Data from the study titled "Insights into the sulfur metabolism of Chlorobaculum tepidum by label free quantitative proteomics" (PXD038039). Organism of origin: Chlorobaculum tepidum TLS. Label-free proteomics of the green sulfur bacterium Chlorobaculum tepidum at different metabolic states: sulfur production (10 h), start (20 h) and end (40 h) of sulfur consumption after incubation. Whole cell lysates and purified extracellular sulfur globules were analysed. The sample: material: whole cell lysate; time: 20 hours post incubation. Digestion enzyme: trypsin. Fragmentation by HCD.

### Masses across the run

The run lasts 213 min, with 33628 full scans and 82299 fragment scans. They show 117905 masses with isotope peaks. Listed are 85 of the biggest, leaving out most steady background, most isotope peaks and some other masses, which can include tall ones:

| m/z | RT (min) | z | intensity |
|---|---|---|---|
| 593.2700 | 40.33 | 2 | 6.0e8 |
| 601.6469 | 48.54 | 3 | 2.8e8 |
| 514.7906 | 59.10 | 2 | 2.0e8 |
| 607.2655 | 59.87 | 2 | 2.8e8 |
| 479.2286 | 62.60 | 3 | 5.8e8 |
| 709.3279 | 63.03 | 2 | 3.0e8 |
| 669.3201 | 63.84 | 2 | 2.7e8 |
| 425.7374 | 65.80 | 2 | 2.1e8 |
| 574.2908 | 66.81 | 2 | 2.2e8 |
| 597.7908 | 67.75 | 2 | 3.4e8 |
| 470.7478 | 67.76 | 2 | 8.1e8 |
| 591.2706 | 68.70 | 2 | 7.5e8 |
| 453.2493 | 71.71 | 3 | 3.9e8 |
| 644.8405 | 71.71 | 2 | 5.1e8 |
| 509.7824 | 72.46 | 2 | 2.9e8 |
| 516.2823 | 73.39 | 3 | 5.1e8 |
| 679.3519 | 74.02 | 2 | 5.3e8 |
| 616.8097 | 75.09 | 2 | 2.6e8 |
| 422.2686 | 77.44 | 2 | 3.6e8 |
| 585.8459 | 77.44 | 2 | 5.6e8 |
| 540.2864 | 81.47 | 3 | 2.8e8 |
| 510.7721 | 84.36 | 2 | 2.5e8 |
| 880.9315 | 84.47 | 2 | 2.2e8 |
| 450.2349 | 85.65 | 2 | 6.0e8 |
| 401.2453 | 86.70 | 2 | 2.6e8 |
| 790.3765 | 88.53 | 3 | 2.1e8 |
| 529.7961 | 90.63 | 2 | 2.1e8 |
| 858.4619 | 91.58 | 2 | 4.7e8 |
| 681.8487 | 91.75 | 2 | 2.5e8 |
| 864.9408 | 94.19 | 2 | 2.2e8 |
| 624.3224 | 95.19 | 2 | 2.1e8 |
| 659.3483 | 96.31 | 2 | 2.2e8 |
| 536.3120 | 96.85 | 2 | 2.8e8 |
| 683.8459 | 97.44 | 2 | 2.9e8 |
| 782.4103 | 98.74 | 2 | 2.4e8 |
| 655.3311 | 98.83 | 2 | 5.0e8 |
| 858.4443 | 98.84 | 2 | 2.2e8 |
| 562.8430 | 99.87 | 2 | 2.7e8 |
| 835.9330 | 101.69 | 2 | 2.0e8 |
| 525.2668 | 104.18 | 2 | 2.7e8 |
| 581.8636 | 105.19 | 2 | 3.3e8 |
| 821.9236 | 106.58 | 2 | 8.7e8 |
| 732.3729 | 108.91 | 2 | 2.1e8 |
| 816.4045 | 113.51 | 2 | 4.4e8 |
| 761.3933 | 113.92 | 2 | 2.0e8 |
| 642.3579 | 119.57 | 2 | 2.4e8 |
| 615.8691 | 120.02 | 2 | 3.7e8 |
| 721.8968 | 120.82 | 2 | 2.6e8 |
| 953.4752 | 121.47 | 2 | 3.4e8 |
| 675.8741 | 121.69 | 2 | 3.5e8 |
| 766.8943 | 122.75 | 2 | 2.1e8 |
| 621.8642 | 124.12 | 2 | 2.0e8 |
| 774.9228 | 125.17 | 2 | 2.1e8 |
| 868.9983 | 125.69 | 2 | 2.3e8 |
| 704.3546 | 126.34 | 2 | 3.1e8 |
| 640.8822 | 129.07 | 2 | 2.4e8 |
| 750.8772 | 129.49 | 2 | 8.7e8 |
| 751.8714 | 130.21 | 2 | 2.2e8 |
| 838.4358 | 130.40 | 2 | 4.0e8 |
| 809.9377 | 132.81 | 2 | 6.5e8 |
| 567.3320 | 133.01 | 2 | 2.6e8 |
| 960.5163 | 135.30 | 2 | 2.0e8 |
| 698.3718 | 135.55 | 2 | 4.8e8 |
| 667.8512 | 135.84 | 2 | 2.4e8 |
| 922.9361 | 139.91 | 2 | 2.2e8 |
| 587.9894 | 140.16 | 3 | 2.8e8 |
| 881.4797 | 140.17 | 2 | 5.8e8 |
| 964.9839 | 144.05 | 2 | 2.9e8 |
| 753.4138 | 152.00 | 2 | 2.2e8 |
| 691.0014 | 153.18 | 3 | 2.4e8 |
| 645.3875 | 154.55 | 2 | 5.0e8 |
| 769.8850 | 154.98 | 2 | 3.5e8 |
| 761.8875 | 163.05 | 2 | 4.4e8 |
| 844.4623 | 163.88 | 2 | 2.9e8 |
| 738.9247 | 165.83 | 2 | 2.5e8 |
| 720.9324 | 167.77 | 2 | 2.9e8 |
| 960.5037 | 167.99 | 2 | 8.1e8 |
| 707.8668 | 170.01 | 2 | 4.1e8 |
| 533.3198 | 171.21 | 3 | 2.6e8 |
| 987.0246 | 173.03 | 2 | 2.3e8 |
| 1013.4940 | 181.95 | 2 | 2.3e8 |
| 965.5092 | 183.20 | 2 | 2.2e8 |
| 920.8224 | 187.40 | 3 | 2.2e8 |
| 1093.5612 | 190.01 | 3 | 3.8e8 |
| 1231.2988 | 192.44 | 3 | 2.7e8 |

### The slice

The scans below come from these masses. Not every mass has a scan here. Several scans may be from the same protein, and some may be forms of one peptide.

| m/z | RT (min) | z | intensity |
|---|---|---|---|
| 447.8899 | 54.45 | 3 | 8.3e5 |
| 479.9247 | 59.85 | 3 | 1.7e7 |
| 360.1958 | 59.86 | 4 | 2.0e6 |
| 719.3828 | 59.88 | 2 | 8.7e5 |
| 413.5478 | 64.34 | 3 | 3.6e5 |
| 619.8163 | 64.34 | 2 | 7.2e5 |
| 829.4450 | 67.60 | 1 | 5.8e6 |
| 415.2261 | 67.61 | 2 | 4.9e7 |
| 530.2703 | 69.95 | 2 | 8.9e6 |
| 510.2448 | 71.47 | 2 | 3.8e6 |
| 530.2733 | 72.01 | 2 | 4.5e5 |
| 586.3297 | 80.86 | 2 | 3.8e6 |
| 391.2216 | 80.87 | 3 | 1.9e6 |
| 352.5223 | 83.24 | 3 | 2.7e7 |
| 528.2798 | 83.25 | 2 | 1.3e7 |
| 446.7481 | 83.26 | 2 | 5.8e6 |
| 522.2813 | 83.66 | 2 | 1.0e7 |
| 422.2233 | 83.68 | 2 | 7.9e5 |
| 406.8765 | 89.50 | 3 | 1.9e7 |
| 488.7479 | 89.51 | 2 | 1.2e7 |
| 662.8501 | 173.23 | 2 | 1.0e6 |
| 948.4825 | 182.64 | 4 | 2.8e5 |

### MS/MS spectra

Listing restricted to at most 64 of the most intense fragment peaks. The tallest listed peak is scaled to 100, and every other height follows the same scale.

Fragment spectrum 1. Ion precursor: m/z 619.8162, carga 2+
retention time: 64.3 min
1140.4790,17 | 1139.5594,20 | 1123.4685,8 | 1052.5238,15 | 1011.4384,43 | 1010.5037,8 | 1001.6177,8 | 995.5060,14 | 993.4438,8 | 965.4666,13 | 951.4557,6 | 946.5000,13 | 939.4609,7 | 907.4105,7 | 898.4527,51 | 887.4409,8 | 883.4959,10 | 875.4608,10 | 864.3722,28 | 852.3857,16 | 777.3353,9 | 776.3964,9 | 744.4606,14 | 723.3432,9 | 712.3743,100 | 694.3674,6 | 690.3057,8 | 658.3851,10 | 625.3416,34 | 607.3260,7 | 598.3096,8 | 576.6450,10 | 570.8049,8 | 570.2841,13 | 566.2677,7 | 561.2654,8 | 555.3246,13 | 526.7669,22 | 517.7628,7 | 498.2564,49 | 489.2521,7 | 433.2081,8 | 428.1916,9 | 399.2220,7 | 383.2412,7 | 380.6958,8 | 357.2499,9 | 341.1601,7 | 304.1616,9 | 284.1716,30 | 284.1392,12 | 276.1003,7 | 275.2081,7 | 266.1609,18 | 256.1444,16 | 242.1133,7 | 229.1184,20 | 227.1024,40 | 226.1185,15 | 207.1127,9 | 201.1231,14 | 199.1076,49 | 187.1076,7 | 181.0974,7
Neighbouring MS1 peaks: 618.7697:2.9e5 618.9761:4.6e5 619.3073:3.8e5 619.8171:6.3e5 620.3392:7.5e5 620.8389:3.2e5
Likeliest peptide: VSGPWSGNAVHK (prob. 0.99)
Peak labels:
187.11: b2
226.12: b3-H2O
242.11: internal-SGP
256.14: internal-PW-CO
266.16: y2-H2O
284.14: internal-PW
284.17: y2
341.16: internal-GPW
383.24: y3
428.19: internal-SGPW
489.25: y9-H2O++
498.26: y9++
517.76: y10-H2O++
526.77: y10++
570.28: y11++
625.34: y6
694.37: y7-H2O
712.37: y7
898.45: y8
995.51: y9
1052.52: y10
1139.56: y11

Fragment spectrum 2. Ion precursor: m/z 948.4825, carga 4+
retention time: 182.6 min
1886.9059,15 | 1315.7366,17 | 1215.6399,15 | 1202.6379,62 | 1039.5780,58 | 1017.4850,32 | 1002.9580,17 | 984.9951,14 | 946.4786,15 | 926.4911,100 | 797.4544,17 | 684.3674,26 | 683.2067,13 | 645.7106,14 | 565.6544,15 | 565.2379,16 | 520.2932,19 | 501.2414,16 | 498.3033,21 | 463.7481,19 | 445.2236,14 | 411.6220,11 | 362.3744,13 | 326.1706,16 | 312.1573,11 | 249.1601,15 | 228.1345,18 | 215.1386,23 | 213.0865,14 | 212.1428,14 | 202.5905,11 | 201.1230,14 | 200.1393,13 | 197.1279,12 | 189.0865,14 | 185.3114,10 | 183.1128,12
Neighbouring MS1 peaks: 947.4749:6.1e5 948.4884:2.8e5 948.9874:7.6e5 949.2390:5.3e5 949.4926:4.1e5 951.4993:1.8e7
Likeliest peptide: RLIDGEIEIYILTTQPDIAIDMNKEIIDM[Oxidation]ENR (prob. 0.85) / none of these (prob. 0.15)
Peak labels:
197.13: internal-LT-H2O
213.09: internal-PD
215.14: internal-LT
326.17: internal-PDI
463.75: b8++
498.30: b4
501.24: y4-CH4SO
520.29: b9++
565.24: y4
684.37: b6
797.45: b7
926.49: b8
1017.49: y8-H2O
1039.58: b9
1202.64: b10
1315.74: b11

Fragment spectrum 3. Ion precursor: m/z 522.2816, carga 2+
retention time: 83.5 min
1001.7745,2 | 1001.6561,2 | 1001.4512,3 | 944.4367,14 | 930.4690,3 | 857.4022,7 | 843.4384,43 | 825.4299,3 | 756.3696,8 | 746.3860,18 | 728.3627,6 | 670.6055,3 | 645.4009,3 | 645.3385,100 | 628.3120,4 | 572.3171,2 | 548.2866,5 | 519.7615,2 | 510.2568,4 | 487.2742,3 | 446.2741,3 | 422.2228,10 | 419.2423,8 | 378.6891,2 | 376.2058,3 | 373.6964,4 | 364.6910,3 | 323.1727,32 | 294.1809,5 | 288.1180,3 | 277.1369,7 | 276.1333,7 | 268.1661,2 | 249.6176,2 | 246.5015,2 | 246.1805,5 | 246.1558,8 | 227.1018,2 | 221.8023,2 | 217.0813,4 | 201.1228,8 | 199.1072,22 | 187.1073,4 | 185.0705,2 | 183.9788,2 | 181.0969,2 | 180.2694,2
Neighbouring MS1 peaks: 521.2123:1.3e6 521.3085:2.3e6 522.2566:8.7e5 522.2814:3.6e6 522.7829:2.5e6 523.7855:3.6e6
Likeliest peptide: LSPTPEMIR (prob. 0.99)
Peak labels:
181.10: internal-PT-H2O
199.11: internal-PT
201.12: b2
227.10: internal-PE
323.17: y5++
364.69: y6-H2O++
373.70: y6++
419.24: y3
422.22: y7++
548.29: y4
628.31: y5-NH3
645.34: y5
746.39: y6
825.43: y7-H2O
843.44: y7
930.47: y8

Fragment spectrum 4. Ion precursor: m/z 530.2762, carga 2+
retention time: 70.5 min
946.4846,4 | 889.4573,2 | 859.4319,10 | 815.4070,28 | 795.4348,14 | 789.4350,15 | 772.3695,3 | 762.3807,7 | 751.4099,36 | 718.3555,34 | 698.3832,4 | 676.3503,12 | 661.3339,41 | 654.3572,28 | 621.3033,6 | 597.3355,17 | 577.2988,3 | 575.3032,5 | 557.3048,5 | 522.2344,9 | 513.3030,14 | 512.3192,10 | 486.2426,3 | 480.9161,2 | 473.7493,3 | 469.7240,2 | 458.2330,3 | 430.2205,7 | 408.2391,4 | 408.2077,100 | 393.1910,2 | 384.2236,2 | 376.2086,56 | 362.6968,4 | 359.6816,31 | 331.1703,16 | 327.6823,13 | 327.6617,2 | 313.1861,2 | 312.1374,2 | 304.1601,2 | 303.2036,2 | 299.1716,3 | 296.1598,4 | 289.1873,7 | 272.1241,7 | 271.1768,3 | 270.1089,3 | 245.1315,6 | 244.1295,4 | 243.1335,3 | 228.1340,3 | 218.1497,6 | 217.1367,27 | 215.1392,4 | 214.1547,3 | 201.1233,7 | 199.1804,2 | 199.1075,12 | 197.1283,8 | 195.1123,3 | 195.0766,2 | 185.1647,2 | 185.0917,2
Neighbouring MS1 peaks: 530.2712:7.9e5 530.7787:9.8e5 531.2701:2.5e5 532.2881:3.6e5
Relative to scan 3, this peptide measures about 15.99 Da heavier. Recurring here: scan 3's b2. Moved by the same mass, divided by the ion's charge: scan 3's y5 to 661.33, y5++ to 331.17, y6 to 762.38, y7 to 859.43, y7++ to 430.22.
Likeliest peptide: LSPTPEM[Oxidation]IR (prob. 0.90)
Peak labels:
201.12: b2
271.18: y2-NH3
299.17: y5-CH4SO++
331.17: y5++
430.22: y7++
597.34: y5-CH4SO
661.33: y5
698.38: y6-CH4SO
762.38: y6
795.43: y7-CH4SO
859.43: y7
Looks chimeric with: IMPPVEAM[Oxidation]R, charge 2, m/z 530.27; its peaks: b2 245.13, y3 393.19, y4 522.23, y5 621.30, y6 718.36, y7 815.41

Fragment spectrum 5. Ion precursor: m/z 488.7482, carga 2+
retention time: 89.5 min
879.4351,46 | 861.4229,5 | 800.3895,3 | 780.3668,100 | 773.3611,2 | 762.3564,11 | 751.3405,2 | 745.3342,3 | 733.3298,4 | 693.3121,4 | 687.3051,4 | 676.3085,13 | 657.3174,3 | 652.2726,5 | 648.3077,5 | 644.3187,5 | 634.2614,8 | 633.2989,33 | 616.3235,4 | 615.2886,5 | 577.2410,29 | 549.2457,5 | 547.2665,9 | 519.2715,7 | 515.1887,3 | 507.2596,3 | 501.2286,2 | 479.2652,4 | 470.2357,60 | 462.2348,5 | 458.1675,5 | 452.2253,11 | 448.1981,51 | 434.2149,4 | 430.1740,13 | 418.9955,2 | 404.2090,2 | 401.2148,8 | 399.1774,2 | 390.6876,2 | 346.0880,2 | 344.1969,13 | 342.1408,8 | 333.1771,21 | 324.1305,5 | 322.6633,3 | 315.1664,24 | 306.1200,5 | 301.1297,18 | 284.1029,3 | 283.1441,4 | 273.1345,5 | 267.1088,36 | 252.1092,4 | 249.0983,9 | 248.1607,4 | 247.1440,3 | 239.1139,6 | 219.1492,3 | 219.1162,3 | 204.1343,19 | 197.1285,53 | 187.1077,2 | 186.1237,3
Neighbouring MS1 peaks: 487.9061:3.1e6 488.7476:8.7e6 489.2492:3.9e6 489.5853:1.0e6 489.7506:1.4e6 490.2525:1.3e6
Likeliest peptide: PVFYHEGK (prob. 0.99)
Peak labels:
186.12: y2-H2O
187.11: y2-NH3
197.13: b2
204.13: y2
219.15: internal-VF-CO
239.11: internal-HE-CO
247.14: internal-VF
249.10: internal-HE-H2O
267.11: internal-HE
273.13: internal-YH-CO
301.13: internal-YH
306.12: internal-HEG-H2O
315.17: y3-H2O
322.66: b5++
324.13: internal-HEG
333.18: y3
344.20: b3
390.69: y6++
430.17: internal-YHE
448.20: internal-FYH
452.23: y4-H2O
470.24: y4
479.27: a4
507.26: b4
547.27: internal-VFYH
577.24: internal-FYHE
615.29: y5-H2O
616.32: a5
633.30: y5
644.32: b5
762.36: y6-H2O
773.36: b6
780.37: y6
861.42: y7-H2O
879.44: y7

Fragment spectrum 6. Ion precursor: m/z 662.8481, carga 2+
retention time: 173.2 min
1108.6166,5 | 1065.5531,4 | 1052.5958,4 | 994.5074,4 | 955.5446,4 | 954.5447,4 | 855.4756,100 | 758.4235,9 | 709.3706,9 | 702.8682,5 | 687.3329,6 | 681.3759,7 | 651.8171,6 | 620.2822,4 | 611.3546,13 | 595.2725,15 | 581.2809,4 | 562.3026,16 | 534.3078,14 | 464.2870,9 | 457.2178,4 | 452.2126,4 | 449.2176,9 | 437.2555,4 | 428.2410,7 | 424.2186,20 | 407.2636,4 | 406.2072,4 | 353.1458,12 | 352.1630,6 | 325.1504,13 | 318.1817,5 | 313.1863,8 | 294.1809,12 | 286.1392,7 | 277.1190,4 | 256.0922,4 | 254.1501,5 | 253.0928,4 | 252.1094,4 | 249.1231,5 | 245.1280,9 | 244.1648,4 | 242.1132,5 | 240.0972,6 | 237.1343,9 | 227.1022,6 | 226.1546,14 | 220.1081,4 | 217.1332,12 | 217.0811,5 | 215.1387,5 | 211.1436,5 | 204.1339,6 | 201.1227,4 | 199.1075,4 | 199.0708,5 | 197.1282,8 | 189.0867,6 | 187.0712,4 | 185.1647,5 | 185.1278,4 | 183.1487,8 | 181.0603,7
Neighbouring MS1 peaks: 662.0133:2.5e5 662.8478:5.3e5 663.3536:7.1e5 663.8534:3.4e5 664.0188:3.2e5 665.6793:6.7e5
Likeliest peptide: ESGPVPFFGLFK (prob. 0.99)
Peak labels:
189.09: a2
199.07: b2-H2O
217.08: b2
242.11: internal-SGP
254.15: internal-GPV
256.09: b3-H2O
294.18: y2
318.18: internal-FGL
352.16: internal-FFG
353.15: b4-H2O
407.26: y3
428.24: y7++
449.22: internal-PFFG
452.21: b5-H2O
464.29: y4
562.30: internal-PFFGL
611.35: y5
709.37: internal-PFFGLF
758.42: y6
855.48: y7
954.54: y8
955.54: y8 iso1
1108.62: y10

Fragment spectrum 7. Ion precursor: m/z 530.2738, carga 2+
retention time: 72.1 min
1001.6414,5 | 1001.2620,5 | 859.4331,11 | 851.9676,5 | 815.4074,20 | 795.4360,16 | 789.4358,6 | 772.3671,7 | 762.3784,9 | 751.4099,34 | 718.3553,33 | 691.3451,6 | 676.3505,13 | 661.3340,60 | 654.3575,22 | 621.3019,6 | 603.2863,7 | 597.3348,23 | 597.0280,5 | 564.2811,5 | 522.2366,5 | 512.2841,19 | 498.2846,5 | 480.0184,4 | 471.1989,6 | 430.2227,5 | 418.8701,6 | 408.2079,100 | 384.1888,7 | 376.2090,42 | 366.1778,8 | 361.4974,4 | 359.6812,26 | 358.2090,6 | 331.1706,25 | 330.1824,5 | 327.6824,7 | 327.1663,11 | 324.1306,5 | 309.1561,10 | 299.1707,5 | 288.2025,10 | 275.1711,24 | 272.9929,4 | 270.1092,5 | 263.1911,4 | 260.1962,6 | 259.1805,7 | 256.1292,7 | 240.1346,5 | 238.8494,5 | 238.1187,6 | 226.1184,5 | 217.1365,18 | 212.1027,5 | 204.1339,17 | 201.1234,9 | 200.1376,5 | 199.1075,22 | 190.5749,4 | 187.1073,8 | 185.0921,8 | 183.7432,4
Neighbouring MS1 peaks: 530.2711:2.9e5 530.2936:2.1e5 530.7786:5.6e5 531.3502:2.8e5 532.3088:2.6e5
The same precursor as scan 4, but 2 min later. Shared peaks include that scan's b2, y5, y5++, y6, y7 and y7++.
Likeliest peptide: LSPTPEM[Oxidation]IR (prob. 0.90)
Peak labels:
201.12: b2
288.20: y2
299.17: y5-CH4SO++
331.17: y5++
430.22: y7++
564.28: y4
597.33: y5-CH4SO
661.33: y5
762.38: y6
795.44: y7-CH4SO
859.43: y7

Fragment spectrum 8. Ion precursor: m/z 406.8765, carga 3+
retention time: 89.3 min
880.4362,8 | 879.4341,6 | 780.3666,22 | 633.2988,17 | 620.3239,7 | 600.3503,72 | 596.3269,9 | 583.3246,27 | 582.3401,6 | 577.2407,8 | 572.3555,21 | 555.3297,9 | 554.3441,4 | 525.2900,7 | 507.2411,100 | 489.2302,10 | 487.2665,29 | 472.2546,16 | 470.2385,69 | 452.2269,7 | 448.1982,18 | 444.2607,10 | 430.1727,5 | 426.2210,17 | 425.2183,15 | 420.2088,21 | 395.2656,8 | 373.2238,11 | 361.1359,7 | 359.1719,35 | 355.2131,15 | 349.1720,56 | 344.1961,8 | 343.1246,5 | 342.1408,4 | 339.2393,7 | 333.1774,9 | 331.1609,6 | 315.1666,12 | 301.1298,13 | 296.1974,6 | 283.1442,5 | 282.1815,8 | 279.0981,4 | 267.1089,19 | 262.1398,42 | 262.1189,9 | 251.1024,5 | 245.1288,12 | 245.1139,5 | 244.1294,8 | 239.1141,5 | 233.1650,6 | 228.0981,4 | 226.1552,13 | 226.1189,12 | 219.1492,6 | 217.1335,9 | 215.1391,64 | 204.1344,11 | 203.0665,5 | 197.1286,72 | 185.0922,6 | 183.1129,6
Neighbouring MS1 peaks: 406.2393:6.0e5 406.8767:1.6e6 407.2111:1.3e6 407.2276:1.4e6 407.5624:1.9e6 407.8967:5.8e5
Against scan 5, the neutral mass is about 242.13 Da heavier. The two peak together, so the shorter may have broken off the longer in the ion source. The peaks in common include scan 5's y2, y3, y4, y5, y6 and y7.
Likeliest peptide: EIPVFYHEGK (prob. 0.99)
Peak labels:
204.13: y2
215.14: a2
315.17: y3-H2O
333.18: y3
344.20: internal-PVF
430.17: internal-YHE
448.20: internal-FYH
452.23: y4-H2O
470.24: y4
577.24: internal-FYHE
633.30: y5
780.37: y6
879.43: y7

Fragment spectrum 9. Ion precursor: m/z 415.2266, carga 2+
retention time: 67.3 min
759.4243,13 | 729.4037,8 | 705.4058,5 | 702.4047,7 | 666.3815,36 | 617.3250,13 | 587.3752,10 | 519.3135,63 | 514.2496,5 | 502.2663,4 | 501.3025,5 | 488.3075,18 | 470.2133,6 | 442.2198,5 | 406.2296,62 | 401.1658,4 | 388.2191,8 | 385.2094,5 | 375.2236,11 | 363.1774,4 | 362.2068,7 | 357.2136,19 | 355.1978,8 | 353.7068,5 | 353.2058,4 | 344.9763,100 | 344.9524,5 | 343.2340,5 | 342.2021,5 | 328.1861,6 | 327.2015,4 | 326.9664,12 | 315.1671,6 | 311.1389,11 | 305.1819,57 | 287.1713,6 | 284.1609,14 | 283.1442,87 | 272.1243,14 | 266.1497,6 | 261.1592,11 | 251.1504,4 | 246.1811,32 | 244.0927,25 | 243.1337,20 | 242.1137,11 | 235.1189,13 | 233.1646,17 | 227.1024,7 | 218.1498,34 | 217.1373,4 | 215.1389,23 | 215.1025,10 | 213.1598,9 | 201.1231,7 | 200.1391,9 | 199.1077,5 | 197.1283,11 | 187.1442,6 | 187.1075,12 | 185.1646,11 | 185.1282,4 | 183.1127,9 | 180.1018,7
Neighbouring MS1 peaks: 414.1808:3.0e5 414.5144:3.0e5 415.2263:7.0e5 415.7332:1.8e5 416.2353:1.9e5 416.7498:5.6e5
Likeliest peptide: YFITSAK (prob. 0.99)
Peak labels:
200.14: y2-H2O
201.12: y2-NH3
218.15: y2
283.14: a2
287.17: y3-H2O
305.18: y3
311.14: b2
362.21: internal-FIT
388.22: y4-H2O
406.23: y4
501.30: y5-H2O
519.31: y5
666.38: y6

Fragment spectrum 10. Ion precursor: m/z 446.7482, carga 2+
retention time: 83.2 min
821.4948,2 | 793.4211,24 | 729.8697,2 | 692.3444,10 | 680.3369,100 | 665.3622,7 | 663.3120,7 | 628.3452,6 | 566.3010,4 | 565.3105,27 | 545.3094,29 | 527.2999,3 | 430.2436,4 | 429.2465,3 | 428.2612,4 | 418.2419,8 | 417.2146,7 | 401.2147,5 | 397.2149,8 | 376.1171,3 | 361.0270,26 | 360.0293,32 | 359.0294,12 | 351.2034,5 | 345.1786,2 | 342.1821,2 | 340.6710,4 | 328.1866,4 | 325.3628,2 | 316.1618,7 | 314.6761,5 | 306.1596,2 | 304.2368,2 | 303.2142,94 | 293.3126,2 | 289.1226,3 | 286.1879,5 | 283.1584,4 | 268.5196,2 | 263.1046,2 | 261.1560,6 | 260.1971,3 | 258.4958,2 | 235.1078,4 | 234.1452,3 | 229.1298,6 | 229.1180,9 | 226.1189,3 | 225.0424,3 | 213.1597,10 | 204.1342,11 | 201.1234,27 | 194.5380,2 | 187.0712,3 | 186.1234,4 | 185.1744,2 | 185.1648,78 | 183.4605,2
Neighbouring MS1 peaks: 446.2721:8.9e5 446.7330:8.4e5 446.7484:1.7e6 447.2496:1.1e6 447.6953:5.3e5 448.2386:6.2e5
Likeliest peptide: VIDFDKR (prob. 0.98)
Peak labels:
185.16: a2
201.12: internal-ID-CO
213.16: b2
229.12: internal-ID
235.11: internal-DF-CO
263.10: internal-DF
283.16: y4++
286.19: y2-NH3
303.21: y2
328.19: b3
340.67: y5++
397.21: y6++
401.21: y3-NH3
418.24: y3
565.31: y4
663.31: y5-NH3
680.34: y5
793.42: y6

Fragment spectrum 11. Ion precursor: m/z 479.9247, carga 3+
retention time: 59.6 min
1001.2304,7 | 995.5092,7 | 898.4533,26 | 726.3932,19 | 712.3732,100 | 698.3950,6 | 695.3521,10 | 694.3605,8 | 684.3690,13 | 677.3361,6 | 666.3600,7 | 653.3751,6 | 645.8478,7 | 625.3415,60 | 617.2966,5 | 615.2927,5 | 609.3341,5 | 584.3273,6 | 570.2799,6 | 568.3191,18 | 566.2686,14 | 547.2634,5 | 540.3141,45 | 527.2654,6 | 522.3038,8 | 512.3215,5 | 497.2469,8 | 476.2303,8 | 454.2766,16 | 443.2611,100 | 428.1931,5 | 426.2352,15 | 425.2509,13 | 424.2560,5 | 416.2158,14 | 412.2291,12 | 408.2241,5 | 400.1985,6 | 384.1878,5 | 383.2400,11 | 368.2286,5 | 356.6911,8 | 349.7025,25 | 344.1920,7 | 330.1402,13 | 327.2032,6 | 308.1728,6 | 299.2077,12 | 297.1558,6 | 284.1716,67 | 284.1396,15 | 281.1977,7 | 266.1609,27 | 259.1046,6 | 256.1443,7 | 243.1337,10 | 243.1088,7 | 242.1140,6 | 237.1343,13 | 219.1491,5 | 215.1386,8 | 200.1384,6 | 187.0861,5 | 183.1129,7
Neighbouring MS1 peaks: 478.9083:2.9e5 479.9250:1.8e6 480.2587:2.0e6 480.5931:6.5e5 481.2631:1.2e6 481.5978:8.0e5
Compared with scan 1, this peptide measures about 199.13 Da heavier. Shared peaks include scan 1's y2, y3, y6, y7, y8, y9 and y11++.
Likeliest peptide: KAVSGPWSGNAVHK (prob. 0.99)
Peak labels:
183.11: b2-NH3
200.14: b2
237.13: internal-VH
242.11: internal-SGP
243.11: internal-GNA
256.14: internal-PW-CO
259.10: internal-SGN
266.16: y2-H2O
281.20: b3-H2O
284.14: internal-PW
284.17: y2
299.21: b3
308.17: internal-AVH
330.14: internal-SGNA
356.69: y7++
368.23: b4-H2O
383.24: y3
425.25: b5-H2O
426.24: b5-NH3
428.19: internal-SGPW
443.26: b5
454.28: y4
512.32: a6
522.30: b6-H2O
540.31: b6
568.32: y5
570.28: y11++
625.34: y6
694.36: y7-H2O
695.35: y7-NH3
698.40: a7
712.37: y7
726.39: b7
898.45: y8
995.51: y9

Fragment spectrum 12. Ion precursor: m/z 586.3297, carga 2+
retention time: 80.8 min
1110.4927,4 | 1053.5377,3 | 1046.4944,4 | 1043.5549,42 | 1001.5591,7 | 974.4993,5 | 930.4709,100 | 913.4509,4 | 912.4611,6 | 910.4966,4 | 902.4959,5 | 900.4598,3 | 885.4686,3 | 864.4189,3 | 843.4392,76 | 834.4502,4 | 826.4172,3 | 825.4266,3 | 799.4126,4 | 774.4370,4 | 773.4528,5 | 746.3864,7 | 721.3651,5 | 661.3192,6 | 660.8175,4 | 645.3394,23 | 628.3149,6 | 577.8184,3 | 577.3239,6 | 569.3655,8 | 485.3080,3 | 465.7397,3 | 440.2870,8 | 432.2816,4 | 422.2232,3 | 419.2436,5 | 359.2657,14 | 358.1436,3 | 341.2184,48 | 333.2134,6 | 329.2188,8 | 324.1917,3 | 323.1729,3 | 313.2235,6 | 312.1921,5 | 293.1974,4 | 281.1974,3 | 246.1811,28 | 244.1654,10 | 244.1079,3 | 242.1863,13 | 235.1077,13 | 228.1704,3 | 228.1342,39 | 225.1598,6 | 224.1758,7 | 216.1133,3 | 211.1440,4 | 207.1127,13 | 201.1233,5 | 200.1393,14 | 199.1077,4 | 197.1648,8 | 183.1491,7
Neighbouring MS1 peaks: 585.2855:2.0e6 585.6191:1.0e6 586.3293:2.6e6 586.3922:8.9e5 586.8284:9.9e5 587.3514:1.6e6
Against scan 3, this peptide measures about 128.10 Da heavier. Recurring here: scan 3's y3, y5, y5++, y6, y7, y7++ and y8. Shifted by that mass: that scan's b2 to 329.22 (b3 here).
Likeliest peptide: KLSPTPEMIR (prob. 0.99)
Peak labels:
199.11: internal-PT
201.12: internal-LS
224.18: b2-H2O
225.16: b2-NH3
242.19: b2
312.19: b3-NH3
323.17: y5++
329.22: b3
358.14: internal-PEM
419.24: y3
422.22: y7++
465.74: y8++
577.32: precursor-H2O++
577.82: precursor-NH3++
628.31: y5-NH3
645.34: y5
746.39: y6
825.43: y7-H2O
826.42: y7-NH3
843.44: y7
912.46: y8-H2O
913.45: y8-NH3
930.47: y8
1043.55: y9

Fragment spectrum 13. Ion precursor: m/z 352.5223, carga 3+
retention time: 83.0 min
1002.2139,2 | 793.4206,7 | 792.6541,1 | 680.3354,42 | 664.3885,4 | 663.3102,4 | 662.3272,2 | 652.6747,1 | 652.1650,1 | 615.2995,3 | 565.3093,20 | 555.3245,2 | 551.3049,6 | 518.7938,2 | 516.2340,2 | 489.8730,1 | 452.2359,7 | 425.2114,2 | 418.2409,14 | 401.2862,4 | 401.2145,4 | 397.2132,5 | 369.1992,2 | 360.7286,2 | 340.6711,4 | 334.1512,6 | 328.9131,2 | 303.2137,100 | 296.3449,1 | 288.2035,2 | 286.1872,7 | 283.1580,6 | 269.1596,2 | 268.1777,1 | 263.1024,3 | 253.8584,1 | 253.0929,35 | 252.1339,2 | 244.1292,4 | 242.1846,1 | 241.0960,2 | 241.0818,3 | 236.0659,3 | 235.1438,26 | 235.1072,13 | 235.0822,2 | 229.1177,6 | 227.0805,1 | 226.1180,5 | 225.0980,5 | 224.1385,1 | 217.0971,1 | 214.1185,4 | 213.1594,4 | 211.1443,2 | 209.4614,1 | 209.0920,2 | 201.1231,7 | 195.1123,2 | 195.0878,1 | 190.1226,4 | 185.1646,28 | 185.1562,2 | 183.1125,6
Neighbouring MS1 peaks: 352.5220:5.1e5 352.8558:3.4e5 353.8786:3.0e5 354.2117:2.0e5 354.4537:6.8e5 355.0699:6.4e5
Compared with scan 10, this peptide measures about 163.06 Da heavier. The two peak together, so the shorter may have broken off the longer in the ion source. The peaks in common include scan 10's y2, y3, y4, y4++, y5, y5++, y6 and y6++.
Likeliest peptide: YVIDFDKR (prob. 0.99)
Peak labels:
185.16: internal-VI-CO
201.12: internal-ID-CO
213.16: internal-VI
229.12: internal-ID
235.11: internal-DF-CO
235.14: a2
244.13: internal-DK
263.10: internal-DF
283.16: y4++
286.19: y2-NH3
303.21: y2
340.67: y5++
397.21: y6++
401.21: y3-NH3
418.24: y3
565.31: y4
662.33: y5-H2O
663.31: y5-NH3
680.34: y5
793.42: y6

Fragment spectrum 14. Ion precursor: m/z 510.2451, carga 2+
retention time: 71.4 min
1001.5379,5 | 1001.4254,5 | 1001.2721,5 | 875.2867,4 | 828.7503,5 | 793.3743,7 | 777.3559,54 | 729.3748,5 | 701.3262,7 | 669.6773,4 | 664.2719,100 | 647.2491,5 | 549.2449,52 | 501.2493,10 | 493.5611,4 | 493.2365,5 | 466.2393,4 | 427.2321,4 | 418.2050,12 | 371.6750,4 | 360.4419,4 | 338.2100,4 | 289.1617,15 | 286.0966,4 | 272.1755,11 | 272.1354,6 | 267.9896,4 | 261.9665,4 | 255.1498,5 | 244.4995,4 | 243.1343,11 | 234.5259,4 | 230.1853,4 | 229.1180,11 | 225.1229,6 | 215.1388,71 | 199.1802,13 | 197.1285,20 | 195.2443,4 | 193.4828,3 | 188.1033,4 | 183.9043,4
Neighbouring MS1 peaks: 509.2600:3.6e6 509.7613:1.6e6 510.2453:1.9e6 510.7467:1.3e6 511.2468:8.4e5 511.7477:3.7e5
Likeliest peptide: EIIDMENR (prob. 0.99)
Peak labels:
215.14: a2
225.12: b2-H2O
229.12: internal-ID
243.13: b2
272.14: y2-NH3
289.16: y2
338.21: b3-H2O
418.21: y3
549.24: y4
647.25: y5-NH3
664.27: y5
777.36: y6

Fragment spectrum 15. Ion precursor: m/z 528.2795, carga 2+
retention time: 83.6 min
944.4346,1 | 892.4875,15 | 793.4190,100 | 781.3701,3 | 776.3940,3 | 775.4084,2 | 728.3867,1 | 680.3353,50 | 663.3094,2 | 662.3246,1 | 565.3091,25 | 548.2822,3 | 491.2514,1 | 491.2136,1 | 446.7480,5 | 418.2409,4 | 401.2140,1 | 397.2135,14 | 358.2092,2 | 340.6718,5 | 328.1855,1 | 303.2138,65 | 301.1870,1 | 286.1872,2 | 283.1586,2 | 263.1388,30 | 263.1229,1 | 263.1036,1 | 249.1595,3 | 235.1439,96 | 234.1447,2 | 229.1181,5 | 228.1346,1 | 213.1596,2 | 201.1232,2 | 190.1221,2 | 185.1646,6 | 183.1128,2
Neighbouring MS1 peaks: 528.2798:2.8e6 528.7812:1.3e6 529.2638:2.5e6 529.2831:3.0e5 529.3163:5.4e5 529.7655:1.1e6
The same neutral mass as scan 13, in a different charge state. The peaks in common include that scan's y2, y3, y4, y4++, y5, y5++, y6 and y6++.
Likeliest peptide: YVIDFDKR (prob. 0.99)
Peak labels:
185.16: internal-VI-CO
201.12: internal-ID-CO
213.16: internal-VI
229.12: internal-ID
235.14: a2
263.10: internal-DF
263.14: b2
283.16: y4++
286.19: y2-NH3
303.21: y2
328.19: internal-VID
340.67: y5++
358.21: b3-H2O
397.21: y6++
401.21: y3-NH3
418.24: y3
446.75: y7++
491.21: internal-IDFD
491.25: b4
548.28: y4-NH3
565.31: y4
662.32: y5-H2O
663.31: y5-NH3
680.34: y5
775.41: y6-H2O
776.39: y6-NH3
793.42: y6
892.49: y7

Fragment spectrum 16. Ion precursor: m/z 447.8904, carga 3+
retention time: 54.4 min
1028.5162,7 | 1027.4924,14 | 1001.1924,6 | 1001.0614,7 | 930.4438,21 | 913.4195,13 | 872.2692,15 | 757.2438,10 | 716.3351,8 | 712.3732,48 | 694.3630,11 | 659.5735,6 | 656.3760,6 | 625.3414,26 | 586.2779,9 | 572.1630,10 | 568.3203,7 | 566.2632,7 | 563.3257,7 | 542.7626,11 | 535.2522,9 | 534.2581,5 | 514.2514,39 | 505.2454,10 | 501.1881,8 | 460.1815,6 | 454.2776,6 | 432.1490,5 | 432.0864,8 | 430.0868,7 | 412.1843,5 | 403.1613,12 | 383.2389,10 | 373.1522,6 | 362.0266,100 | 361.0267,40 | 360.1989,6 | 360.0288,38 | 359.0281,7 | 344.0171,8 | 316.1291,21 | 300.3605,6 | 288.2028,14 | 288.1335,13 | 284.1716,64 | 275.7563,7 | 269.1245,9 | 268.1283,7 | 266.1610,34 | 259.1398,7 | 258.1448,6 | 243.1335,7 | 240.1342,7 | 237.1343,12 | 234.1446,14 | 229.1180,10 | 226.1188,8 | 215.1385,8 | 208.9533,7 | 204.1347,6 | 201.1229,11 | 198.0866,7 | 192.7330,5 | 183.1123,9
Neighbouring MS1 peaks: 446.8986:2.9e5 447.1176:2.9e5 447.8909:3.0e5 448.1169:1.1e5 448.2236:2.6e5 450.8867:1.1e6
Against scan 11, this peptide measures about 96.10 Da lighter. Shared peaks include that scan's y2, y3, y4, y5, y6 and y7.
Likeliest peptide: AVSGPW[Dioxidation]SGNAVHK (prob. 0.90)
Peak labels:
240.13: b3-H2O
258.14: b3
266.16: y2-H2O
284.17: y2
373.15: internal-GPW[Dioxidation]
383.24: y3
403.16: internal-PW[Dioxidation]S
454.28: y4
460.18: internal-SGPW[Dioxidation]
505.25: y9-H2O++
514.25: y9++
542.76: y10++
568.32: y5
586.28: y11++
625.34: y6
694.36: y7-H2O
712.37: y7
913.42: y8-NH3
930.44: y8
1027.49: y9

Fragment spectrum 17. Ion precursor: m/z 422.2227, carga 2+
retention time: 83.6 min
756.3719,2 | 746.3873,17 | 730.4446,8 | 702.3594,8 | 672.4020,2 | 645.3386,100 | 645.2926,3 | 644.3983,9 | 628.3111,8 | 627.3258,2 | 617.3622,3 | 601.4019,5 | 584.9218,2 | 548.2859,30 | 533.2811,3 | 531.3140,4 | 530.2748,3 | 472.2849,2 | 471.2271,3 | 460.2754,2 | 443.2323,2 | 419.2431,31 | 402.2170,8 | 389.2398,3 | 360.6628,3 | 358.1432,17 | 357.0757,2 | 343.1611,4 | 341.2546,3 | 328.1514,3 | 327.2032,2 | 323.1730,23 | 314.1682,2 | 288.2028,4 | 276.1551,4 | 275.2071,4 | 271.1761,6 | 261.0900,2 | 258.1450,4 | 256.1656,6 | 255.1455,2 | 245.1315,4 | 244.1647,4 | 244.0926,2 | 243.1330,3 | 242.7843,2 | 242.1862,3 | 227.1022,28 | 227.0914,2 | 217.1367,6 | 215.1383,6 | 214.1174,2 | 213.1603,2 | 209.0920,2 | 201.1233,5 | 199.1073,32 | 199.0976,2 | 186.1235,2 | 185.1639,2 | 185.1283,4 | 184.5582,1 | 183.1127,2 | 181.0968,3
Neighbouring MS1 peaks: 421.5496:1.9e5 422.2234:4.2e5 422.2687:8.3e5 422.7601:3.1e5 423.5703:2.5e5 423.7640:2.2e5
Against scan 3, this peptide measures about 200.12 Da lighter. The two peak together, so the shorter may have broken off the longer in the ion source. The peaks in common include that scan's y3, y4, y5, y5++ and y6.
Likeliest peptide: PTPEMIR (prob. 0.99)
Peak labels:
181.10: b2-H2O
199.11: b2
209.09: internal-PE-H2O
217.14: internal-MI-CO
227.10: internal-PE
245.13: internal-MI
261.09: internal-EM
271.18: y2-NH3
288.20: y2
314.17: y5-H2O++
323.17: y5++
328.15: internal-TPE
358.14: internal-PEM
402.22: y3-NH3
419.24: y3
471.23: internal-PEMI
530.27: y4-H2O
548.29: y4
627.33: y5-H2O
628.31: y5-NH3
645.34: y5
746.39: y6

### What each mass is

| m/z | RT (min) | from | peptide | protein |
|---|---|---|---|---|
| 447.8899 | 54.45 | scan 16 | AVSGPW[Dioxidation]SGNAVHK | pscD |
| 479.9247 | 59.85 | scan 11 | KAVSGPWSGNAVHK | pscD |
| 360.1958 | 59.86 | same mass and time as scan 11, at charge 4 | KAVSGPWSGNAVHK | pscD |
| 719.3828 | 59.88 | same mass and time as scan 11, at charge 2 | KAVSGPWSGNAVHK | pscD |
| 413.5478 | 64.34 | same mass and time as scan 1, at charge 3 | VSGPWSGNAVHK | pscD |
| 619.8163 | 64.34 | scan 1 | VSGPWSGNAVHK | pscD |
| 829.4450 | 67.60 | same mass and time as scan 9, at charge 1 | YFITSAK | pscD |
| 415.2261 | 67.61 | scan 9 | YFITSAK | pscD |
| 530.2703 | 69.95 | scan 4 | LSPTPEM[Oxidation]IR | pscD |
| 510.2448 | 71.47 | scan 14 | EIIDMENR | pscD |
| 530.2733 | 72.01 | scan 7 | LSPTPEM[Oxidation]IR | pscD |
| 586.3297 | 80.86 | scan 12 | KLSPTPEMIR | pscD |
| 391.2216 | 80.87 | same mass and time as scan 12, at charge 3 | KLSPTPEMIR | pscD |
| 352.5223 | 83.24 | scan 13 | YVIDFDKR | pscD |
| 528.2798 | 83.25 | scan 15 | YVIDFDKR | pscD |
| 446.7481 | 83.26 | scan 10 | VIDFDKR | pscD |
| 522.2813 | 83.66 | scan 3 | LSPTPEMIR | pscD |
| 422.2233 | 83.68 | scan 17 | PTPEMIR | pscD |
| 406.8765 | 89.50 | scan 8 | EIPVFYHEGK | pscD |
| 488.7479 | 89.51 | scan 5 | PVFYHEGK | pscD |
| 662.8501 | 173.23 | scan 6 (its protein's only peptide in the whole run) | ESGPVPFFGLFK | Flippase-like domain-containing protein (Q8KD99) (rests on one peptide) |
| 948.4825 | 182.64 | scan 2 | RLIDGEIEIYILTTQPDIAIDMNKEIIDM[Oxidation]ENR | pscD |

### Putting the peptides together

- Scans 1, 2, 3, 4, 5, 7, 8, 9, 10, 11, 12, 13, 14, 15, 16 and 17: 13 peptides of P840 reaction center 17 kDa protein (pscD, Q8KEP5). These scans cover residues 17-30, 34-40, 59-108 and 116-125 of its 143 residues.